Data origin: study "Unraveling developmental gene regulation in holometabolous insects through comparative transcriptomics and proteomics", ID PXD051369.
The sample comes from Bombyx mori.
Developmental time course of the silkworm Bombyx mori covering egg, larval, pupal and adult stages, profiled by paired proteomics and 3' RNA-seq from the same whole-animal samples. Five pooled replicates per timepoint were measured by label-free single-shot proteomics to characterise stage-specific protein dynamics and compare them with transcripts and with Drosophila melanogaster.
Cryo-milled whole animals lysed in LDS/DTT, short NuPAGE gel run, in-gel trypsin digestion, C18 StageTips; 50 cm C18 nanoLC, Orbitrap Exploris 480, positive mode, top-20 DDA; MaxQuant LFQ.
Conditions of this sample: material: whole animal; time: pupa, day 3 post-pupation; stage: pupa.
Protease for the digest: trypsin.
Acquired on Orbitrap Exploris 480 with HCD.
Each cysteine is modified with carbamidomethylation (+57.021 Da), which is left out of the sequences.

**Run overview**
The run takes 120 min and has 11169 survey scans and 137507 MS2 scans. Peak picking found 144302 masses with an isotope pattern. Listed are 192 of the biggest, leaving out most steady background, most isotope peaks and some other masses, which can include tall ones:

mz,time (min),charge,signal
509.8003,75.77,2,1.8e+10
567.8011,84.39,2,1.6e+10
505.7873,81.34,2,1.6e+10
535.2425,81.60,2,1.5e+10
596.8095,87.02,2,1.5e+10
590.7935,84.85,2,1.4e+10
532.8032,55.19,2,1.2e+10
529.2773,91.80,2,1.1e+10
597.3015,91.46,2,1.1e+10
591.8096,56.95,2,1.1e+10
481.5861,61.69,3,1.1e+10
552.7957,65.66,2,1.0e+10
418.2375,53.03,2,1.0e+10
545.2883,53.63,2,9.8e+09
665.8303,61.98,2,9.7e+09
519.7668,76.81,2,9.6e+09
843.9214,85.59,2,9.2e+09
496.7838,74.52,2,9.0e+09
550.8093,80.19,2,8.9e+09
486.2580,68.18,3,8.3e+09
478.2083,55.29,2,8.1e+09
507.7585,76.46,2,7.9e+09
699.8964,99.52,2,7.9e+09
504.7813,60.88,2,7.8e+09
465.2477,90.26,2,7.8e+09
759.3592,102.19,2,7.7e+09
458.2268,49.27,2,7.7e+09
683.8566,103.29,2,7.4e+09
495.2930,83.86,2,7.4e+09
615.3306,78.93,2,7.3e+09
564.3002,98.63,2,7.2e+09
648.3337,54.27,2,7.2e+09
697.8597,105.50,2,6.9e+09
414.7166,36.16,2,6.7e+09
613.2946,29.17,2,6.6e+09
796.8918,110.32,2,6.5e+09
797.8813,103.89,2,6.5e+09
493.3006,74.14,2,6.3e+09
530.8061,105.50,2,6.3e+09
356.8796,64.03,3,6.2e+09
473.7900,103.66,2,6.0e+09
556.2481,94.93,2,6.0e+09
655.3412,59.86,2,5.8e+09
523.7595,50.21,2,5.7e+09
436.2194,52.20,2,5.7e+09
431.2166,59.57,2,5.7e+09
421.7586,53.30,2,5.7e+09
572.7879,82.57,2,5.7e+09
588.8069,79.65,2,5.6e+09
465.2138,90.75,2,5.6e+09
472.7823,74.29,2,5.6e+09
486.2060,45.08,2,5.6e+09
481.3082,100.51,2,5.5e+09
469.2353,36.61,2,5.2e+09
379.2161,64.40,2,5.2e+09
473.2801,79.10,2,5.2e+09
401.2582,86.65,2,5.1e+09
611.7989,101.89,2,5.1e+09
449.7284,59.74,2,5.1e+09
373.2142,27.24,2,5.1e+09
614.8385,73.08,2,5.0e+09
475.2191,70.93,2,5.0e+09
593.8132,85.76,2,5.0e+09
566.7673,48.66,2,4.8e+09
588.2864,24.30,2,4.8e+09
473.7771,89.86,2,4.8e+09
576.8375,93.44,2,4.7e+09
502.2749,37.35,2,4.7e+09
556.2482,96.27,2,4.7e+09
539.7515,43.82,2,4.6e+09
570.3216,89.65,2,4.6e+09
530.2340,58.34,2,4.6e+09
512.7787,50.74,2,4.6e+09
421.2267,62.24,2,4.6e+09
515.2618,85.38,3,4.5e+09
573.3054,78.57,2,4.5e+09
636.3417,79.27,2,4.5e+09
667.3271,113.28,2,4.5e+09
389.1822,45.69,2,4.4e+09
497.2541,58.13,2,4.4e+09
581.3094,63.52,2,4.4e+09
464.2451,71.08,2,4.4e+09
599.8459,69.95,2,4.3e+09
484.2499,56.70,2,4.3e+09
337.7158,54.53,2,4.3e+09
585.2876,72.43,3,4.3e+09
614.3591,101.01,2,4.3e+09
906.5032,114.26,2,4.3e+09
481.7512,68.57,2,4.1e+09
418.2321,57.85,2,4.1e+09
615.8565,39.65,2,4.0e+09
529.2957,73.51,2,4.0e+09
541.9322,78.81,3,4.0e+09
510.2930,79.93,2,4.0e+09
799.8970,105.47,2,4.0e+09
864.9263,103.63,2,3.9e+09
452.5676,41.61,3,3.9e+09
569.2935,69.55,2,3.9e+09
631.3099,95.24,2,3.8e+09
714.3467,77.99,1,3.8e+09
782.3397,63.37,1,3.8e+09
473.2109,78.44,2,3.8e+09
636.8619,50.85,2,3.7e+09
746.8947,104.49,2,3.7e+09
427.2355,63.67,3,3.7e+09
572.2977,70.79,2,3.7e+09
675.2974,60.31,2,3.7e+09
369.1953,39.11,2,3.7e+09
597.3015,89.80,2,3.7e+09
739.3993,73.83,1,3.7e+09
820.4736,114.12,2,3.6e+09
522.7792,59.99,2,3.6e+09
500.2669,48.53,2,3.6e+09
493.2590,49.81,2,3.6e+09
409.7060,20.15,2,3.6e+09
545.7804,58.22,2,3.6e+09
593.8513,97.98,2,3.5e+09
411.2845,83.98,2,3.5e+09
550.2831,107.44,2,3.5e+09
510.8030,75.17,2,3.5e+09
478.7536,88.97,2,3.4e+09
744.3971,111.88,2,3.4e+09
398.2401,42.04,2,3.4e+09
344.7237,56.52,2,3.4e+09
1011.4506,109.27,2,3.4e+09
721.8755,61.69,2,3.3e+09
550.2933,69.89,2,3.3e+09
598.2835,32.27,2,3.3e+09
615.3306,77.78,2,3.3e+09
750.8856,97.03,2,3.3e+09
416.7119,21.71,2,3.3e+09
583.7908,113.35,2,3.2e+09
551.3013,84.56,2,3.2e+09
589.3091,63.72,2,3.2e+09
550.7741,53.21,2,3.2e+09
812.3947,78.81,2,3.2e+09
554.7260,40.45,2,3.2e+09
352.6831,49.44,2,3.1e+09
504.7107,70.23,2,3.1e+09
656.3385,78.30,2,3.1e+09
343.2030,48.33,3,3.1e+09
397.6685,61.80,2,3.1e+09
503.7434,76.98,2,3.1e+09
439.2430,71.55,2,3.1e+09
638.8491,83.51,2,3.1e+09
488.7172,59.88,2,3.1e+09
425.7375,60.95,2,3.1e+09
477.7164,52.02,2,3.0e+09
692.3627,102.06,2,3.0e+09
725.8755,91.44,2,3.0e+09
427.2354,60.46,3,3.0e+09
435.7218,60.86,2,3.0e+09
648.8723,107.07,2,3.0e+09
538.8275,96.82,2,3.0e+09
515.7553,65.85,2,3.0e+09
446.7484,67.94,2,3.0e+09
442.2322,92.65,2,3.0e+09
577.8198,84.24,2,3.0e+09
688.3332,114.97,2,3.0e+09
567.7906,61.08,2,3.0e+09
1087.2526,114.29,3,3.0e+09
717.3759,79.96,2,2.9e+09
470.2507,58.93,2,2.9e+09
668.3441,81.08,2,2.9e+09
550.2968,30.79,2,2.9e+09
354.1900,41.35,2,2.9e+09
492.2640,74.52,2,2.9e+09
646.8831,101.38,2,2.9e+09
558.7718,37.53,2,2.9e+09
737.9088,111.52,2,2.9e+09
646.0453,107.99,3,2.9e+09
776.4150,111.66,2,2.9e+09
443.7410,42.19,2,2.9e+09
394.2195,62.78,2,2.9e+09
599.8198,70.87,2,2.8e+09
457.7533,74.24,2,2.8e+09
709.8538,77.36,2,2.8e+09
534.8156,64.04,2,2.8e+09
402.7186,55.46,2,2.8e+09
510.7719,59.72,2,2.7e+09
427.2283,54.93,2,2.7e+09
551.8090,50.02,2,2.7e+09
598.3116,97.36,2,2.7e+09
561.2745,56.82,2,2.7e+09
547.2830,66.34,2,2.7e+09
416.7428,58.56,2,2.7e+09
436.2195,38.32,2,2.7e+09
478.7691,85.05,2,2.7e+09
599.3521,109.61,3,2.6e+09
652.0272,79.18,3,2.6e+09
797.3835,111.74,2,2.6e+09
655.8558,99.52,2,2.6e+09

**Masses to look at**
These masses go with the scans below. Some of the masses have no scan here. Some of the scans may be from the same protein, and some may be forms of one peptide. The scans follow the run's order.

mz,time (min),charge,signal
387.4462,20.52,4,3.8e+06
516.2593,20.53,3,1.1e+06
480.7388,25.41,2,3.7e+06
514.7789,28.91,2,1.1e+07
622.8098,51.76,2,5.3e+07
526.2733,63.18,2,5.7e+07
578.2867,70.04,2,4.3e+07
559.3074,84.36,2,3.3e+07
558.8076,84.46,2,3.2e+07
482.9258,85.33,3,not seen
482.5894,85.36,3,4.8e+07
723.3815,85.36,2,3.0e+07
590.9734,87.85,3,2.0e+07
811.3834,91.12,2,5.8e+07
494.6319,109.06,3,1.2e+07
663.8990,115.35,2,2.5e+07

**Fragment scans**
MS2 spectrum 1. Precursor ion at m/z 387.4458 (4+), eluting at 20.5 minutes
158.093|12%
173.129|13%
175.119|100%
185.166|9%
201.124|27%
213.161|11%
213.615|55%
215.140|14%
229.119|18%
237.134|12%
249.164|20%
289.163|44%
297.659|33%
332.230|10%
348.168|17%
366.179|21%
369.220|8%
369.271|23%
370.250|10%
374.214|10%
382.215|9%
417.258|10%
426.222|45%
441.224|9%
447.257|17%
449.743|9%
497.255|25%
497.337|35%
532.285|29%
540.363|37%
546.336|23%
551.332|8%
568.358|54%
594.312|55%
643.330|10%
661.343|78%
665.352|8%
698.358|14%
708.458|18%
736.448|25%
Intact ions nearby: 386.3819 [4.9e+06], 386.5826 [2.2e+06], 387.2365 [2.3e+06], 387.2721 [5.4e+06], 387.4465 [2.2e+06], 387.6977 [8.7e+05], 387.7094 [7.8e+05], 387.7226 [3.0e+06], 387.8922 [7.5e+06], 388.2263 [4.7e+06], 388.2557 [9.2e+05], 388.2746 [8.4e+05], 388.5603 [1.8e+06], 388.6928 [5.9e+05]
Match: HVEPGETVEKHER
Match confidence: near certain, 99%
What each peak is: y1-NH3 158.093; y1 175.119; b2 237.134; b3-H2O 348.168; b3 366.179; y3 441.224; y7++ 449.743; y5 698.358
Apparently also in the isolation window: RIVQAPAHGGR (3+), giving y3 289.163; y4 426.222; b5 568.358; y6 594.312; y7 665.352; b7 736.448

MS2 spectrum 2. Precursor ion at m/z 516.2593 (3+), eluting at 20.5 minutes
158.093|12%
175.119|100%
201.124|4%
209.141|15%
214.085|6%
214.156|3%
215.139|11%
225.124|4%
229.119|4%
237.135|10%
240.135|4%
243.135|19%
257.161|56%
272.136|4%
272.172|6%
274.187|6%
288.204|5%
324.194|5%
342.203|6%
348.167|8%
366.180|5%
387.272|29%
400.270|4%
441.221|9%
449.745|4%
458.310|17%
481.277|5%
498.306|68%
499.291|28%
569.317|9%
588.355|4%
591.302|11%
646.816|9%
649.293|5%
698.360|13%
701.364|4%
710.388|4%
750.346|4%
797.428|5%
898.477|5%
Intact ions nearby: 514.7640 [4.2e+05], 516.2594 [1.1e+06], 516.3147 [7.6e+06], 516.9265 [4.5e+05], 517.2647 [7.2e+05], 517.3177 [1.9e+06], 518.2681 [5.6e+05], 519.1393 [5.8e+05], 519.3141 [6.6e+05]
The same neutral mass as scan 1, at another charge and at about the same time. Recurring here: scan 1's b2, b3, y1, y3, y5 and y7++.
Match: HVEPGETVEKHER
Match confidence: near certain, 99%
What each peak is: y1-NH3 158.093; y1 175.119; int TV 201.124; a2 209.141; int VE 229.119; b2 237.135; b3-H2O 348.167; b3 366.180; y3 441.221; y7++ 449.745; y4 569.317; y10++ 591.302; y11-H2O++ 646.816; b6 649.293; y5 698.360; b7 750.346; y6 797.428; y7 898.477

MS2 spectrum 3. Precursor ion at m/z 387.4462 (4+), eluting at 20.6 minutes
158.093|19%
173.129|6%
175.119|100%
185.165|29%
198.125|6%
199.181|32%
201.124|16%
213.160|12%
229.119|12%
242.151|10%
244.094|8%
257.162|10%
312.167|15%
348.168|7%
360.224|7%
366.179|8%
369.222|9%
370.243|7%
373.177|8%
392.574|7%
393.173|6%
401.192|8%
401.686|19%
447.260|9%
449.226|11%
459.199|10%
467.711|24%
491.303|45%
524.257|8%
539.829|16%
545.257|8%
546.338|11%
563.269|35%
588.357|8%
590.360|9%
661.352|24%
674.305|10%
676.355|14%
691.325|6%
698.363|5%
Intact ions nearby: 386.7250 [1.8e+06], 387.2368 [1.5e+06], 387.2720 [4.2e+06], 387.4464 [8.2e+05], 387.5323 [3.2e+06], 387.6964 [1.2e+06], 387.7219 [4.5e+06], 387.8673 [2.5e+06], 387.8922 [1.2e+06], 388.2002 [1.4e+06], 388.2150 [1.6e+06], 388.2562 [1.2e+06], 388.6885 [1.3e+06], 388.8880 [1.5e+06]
The same neutral mass as scan 2, at another charge and at about the same time. The peaks in common include scan 2's b3, y1 and y5.
Match: HVEPGETVEKHER
Match confidence: very likely, 90%
What each peak is: y1-NH3 158.093; y1 175.119; b3-H2O 348.168; b3 366.179; b10-NH3++ 545.257; y5 698.363

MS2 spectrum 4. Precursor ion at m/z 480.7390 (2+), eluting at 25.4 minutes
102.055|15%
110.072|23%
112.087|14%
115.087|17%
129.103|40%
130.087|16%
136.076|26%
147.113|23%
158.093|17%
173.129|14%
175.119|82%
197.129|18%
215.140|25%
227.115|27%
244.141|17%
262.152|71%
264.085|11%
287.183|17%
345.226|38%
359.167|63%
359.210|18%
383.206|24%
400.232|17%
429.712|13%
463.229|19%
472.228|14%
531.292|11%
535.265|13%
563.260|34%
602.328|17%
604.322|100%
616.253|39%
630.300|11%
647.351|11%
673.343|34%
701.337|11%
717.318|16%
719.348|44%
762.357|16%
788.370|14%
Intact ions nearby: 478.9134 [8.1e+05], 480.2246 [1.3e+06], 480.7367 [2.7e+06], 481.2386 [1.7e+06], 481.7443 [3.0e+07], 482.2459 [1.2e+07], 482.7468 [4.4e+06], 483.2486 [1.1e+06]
Match: no reliable match

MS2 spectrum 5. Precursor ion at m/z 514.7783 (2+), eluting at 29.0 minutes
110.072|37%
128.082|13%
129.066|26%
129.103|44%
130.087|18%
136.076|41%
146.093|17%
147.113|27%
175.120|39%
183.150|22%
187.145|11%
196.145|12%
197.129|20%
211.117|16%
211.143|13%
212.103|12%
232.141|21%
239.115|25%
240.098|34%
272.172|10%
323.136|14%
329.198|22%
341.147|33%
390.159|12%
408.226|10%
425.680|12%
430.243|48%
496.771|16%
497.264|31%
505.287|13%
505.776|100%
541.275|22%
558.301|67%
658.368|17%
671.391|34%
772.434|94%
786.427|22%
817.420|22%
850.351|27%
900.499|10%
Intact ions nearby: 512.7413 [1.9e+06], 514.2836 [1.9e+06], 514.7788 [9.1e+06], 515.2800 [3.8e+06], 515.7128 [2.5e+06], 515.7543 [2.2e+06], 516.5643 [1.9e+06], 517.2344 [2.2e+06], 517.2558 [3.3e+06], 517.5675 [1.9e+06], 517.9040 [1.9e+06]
Match: QQTLQTGPR
Match confidence: near certain, 99%
What each peak is: y1 175.120; b2-H2O 239.115; b2-NH3 240.098; y2 272.172; y3 329.198; b3-NH3 341.147; y4 430.243; precursor-H2O++ 505.776; y5-NH3 541.275; y5 558.301; y6 671.391; y7 772.434; y8 900.499

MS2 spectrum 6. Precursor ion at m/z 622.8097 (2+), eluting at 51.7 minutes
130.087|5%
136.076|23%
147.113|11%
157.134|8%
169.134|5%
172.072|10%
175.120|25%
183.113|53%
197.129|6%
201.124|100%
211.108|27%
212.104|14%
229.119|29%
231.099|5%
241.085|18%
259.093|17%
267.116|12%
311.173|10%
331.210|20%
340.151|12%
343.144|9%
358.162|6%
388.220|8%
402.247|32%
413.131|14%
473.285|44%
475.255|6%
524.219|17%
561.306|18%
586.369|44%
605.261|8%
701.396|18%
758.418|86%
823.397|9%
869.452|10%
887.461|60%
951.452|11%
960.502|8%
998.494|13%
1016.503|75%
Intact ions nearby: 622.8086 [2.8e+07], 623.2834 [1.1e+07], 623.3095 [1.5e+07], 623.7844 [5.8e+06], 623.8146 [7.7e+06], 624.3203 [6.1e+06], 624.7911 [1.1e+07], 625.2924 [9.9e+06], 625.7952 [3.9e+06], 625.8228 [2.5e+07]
Match: EVEEGDLAAGVR
Match confidence: near certain, 99%
What each peak is: y1 175.120; a2 201.124; b2-H2O 211.108; b2 229.119; int EE-CO 231.099; int EE-H2O 241.085; int EE 259.093; y3 331.210; b3-H2O 340.151; b3 358.162; y4 402.247; y5 473.285; y6 586.369; y7 701.396; y8 758.418; y9-H2O 869.452; y9 887.461; y10-H2O 998.494; y10 1016.503

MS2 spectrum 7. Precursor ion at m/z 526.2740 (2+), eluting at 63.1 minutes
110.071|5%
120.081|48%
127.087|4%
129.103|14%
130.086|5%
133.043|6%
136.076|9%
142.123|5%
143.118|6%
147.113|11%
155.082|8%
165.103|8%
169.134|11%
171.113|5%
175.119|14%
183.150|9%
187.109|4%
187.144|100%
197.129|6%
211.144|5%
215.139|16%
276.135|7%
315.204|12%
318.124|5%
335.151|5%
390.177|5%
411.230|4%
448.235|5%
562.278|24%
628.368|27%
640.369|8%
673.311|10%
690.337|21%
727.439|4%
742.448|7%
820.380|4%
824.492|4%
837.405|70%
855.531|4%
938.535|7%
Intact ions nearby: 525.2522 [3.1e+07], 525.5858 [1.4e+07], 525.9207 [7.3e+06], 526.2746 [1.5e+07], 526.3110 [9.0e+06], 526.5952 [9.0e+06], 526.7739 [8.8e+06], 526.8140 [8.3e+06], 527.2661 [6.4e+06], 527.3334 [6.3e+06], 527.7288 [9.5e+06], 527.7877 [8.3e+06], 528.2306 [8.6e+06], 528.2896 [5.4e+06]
Match: TIFQNICR
Match confidence: near certain, 99%
What each peak is: immonium F 120.081; immonium C(cam) 133.043; y1 175.119; a2 187.144; b2-H2O 197.129; b2 215.139; int FQ 276.135; y2-NH3 318.124; y2 335.151; int FQN 390.177; y3 448.235; y4 562.278; y5-NH3 673.311; y5 690.337; y6-NH3 820.380; y6 837.405
Apparently also in the isolation window: LGGPVPLEAAK (2+), giving y1 147.113; b2 171.113; y6 628.368; y7 727.439; y8 824.492; y10 938.535

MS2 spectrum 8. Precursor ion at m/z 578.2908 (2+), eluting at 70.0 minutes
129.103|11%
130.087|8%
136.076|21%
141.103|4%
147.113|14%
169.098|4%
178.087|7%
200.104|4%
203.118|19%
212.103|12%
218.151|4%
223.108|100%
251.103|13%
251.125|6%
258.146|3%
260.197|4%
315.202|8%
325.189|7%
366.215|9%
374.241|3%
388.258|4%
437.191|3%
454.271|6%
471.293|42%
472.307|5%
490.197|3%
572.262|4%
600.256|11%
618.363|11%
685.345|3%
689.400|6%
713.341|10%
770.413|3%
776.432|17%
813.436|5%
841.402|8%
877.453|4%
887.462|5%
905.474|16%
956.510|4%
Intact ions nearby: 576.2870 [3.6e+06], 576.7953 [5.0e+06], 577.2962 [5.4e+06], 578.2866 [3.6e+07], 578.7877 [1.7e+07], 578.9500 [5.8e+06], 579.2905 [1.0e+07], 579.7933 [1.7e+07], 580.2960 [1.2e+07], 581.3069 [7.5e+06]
Match: SYESAFPNLK
Match confidence: near certain, 99%
What each peak is: y1-H2O 129.103; y1-NH3 130.087; immonium Y 136.076; y1 147.113; int PN 212.103; a2 223.108; b2 251.103; y2 260.197; int PNL 325.189; y3 374.241; y4-NH3 454.271; y4 471.293; y5 618.363; y6 689.400; y7 776.432; y8-H2O 887.462; y8 905.474

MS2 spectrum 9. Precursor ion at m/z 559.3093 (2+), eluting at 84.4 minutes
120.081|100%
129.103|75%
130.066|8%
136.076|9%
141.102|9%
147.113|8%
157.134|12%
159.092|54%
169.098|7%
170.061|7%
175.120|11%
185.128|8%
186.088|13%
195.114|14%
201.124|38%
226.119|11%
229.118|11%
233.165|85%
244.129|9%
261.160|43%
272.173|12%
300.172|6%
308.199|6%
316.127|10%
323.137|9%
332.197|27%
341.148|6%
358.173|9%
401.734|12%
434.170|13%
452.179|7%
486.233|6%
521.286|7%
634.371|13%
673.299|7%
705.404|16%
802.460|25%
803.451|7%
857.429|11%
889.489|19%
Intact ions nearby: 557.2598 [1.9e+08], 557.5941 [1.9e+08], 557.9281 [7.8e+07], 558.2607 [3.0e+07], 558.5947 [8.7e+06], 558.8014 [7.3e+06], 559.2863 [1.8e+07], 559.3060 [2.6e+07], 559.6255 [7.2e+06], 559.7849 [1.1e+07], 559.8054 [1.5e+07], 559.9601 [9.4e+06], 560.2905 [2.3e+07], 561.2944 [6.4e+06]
Match: DISPALQAFR
Match confidence: likely, 80%
What each peak is: immonium F 120.081; y1 175.120; a2 201.124; b2 229.118; y7++ 401.734; y4 521.286; y5 634.371; y6 705.404; y7 802.460; y8 889.489

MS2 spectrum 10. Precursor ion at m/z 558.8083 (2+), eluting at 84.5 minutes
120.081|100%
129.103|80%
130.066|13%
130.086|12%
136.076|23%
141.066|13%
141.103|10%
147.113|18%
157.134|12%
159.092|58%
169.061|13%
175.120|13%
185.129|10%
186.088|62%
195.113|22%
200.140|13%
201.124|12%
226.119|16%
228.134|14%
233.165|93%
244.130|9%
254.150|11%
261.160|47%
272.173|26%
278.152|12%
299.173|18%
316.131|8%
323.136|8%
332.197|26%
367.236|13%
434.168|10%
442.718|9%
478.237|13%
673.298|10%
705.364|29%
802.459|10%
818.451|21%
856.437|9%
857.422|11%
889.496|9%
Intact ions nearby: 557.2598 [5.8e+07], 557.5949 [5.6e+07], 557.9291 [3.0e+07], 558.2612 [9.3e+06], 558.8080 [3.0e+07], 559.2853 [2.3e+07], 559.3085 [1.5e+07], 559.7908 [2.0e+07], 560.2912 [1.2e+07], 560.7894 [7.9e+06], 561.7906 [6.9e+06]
Match: ANLINLAEMK
Match confidence: near certain, 99%
What each peak is: y1-H2O 129.103; y1-NH3 130.086; y1 147.113; b2-NH3 169.061; b2 186.088; y2 278.152; b3 299.173; y4 478.237; y6 705.364; y7 818.451

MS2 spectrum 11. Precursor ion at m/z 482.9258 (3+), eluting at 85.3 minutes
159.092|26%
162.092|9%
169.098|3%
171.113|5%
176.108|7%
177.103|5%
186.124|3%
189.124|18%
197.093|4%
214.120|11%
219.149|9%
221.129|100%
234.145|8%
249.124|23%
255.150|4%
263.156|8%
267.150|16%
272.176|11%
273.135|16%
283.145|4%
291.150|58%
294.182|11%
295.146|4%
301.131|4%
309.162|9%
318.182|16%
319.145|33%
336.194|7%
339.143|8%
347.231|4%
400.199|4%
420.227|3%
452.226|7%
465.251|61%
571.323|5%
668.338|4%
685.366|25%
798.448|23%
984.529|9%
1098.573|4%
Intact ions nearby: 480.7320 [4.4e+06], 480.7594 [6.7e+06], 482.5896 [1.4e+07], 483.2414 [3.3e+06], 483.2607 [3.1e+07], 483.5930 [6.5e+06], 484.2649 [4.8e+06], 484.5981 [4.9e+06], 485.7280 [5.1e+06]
Match: TFVNWINSHLSK isolated at M+1
Match confidence: near certain, 99%
What each peak is: immonium W 159.092; a2 221.129; y2 234.145; b2 249.124; int NSH 339.143; y3 347.231; int VNW 400.199; int INSH 452.226; y5 571.323; y6-NH3 668.338; y6 685.366; y7 798.448; y8 984.529; y9 1098.573

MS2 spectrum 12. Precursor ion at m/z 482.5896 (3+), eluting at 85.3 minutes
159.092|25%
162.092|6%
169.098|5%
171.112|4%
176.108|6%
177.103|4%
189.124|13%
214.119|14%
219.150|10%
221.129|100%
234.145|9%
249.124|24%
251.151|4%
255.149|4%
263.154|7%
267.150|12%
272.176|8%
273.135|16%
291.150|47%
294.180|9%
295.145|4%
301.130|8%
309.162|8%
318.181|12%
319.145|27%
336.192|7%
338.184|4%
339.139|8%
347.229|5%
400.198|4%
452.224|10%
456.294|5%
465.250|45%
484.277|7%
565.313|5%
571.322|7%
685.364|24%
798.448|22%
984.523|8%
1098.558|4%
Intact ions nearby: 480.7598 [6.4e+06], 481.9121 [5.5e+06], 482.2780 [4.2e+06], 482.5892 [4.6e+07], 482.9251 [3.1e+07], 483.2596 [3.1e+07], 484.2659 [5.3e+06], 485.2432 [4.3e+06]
Match: TFVNWINSHLSK
Match confidence: near certain, 99%
What each peak is: immonium W 159.092; int VN 214.119; a2 221.129; y2 234.145; b2 249.124; int HL 251.151; int NW-CO 273.135; int NW 301.130; int SHL 338.184; int NSH 339.139; y3 347.229; int VNW 400.198; int INSH 452.224; y5 571.322; y6 685.364; y7 798.448; y8 984.523

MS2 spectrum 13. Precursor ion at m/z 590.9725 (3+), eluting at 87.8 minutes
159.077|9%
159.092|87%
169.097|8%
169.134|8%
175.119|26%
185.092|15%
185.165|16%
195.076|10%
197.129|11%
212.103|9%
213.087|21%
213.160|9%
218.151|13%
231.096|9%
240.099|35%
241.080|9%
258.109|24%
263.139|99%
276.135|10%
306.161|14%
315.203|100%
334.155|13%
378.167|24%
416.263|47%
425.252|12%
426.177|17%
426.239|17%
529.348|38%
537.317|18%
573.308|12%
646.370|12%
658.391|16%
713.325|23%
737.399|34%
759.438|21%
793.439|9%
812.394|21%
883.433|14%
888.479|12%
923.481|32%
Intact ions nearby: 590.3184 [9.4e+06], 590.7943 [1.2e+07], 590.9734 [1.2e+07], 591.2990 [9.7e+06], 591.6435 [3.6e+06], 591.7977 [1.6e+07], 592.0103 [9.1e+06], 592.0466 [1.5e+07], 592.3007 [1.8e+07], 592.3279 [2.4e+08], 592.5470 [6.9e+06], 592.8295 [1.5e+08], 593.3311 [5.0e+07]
Match: LEHAFDVAETELGIAR
Match confidence: near certain, 99%
What each peak is: y1 175.119; y4 416.263; y5 529.348; y6 658.391; b6 713.325; y7 759.438; b7 812.394; b8 883.433; y8 888.479

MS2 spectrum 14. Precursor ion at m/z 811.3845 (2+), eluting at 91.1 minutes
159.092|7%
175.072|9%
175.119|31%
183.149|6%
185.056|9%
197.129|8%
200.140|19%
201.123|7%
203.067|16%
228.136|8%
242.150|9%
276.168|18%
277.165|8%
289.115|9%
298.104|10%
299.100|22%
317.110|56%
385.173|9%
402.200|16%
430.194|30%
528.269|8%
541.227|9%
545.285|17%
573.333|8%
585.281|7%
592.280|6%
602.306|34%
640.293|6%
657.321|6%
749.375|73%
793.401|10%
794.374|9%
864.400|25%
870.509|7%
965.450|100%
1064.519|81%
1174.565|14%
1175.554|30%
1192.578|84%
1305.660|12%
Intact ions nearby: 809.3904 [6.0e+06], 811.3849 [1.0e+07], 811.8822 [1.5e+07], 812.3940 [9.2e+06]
Match: DSNIQVTDFGPSWR
Match confidence: near certain, 99%
What each peak is: immonium W 159.092; a2 175.072; y1 175.119; b2-H2O 185.056; int NI-CO 200.140; int VT 201.123; b2 203.067; int NI 228.136; int IQ 242.150; a3 289.115; b3-H2O 299.100; b3 317.110; a4 402.200; b4 430.194; b5-NH3 541.227; y4 545.285; y5-NH3 585.281; y5 602.306; b6-NH3 640.293; b6 657.321; y6 749.375; y7 864.400; y8 965.450; y9 1064.519; y10-H2O 1174.565; y10-NH3 1175.554; y10 1192.578; y11 1305.660

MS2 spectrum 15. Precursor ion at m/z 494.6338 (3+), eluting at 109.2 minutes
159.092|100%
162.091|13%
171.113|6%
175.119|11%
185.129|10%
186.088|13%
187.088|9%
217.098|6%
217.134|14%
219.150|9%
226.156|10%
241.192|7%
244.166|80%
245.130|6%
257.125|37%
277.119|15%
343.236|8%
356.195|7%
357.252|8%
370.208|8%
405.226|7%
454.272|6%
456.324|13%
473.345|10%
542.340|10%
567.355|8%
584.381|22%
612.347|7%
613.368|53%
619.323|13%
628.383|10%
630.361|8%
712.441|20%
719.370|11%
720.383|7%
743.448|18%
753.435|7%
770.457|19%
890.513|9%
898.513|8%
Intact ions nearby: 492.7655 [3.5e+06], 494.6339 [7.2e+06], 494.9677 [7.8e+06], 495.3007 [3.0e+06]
Match: KTLLQWVANALPK
Match confidence: near certain, 99%
What each peak is: immonium W 159.092; int VA 171.113; int AL 185.129; int AN 186.088; y2-H2O 226.156; y2 244.166; int ANA 257.125; b3 343.236; int VANA 356.195; y3 357.252; int ANAL 370.208; b4 456.324; y5 542.340; b5-NH3 567.355; b5 584.381; y6 613.368; y7 712.441; b6-NH3 753.435; b6 770.457; y8 898.513

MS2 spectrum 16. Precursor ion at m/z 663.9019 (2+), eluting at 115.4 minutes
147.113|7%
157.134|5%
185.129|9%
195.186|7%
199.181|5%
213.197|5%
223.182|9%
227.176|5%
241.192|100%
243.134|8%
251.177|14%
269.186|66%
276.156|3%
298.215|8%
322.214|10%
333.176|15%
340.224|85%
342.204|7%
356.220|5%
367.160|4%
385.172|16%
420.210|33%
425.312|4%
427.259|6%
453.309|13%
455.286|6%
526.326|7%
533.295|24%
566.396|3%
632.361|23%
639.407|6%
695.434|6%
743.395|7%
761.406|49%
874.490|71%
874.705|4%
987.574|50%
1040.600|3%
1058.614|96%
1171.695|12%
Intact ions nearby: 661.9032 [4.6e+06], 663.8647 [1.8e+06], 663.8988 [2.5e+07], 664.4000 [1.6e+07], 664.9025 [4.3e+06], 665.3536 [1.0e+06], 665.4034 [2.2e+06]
Match: [+42.0106]-LLALLEVLSGEK
Match confidence: likely, 75%
What each peak is: y1 147.113; int LA-CO 157.134; int LA 185.129; int LL-CO 199.181; int LL 227.176; a2 241.192; int LE 243.134; b2-H2O 251.177; b2 269.186; y2 276.156; int LAL 298.215; b3-H2O 322.214; y3 333.176; b3 340.224; int LEV 342.204; int LLE 356.220; y4 420.210; a4 425.312; int ALLE 427.259; b4 453.309; int LLEV 455.286; y5 533.295; b5 566.396; y6 632.361; b6 695.434; y7-H2O 743.395; y7 761.406; y8 874.490; y9 987.574; y10-H2O 1040.600; y10 1058.614; y11 1171.695

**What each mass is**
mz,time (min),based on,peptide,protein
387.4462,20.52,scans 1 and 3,HVEPGETVEKHER,Nesprin-1 (A0A8R2LZD3)
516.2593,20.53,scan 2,HVEPGETVEKHER,Nesprin-1 (A0A8R2LZD3)
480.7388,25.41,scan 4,no label,-
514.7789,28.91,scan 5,QQTLQTGPR,Nesprin-1 (A0A8R2LZD3)
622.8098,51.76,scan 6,EVEEGDLAAGVR,Nesprin-1 (A0A8R2LZD3)
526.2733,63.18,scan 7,TIFQNICR,a variant or close relative of Nesprin-1 (A0A8R2LZD3)
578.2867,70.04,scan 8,SYESAFPNLK,Nesprin-1 (A0A8R2LZD3)
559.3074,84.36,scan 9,DISPALQAFR (uncertain),-
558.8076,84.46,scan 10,ANLINLAEMK,Nesprin-1 (A0A8R2LZD3)
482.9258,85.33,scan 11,TFVNWINSHLSK isolated at M+1,Nesprin-1 (A0A8R2LZD3)
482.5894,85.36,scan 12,TFVNWINSHLSK,Nesprin-1 (A0A8R2LZD3)
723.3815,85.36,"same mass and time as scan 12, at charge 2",TFVNWINSHLSK,Nesprin-1 (A0A8R2LZD3)
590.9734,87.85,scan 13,LEHAFDVAETELGIAR,Nesprin-1 (A0A8R2LZD3)
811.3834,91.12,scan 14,DSNIQVTDFGPSWR,Nesprin-1 (A0A8R2LZD3)
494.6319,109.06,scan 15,KTLLQWVANALPK,Nesprin-1 (A0A8R2LZD3)
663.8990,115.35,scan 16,[+42.0106]-LLALLEVLSGEK (uncertain),"Nesprin-1 (A0A8R2LZD3), if the peptide is right"

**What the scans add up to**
- Scans 1, 2, 3, 5, 6, 7, 8, 10, 11, 12, 13, 14 and 15: 10 peptides of Nesprin-1 (A0A8R2LZD3) or of its close relatives. Scan 16 may belong here too.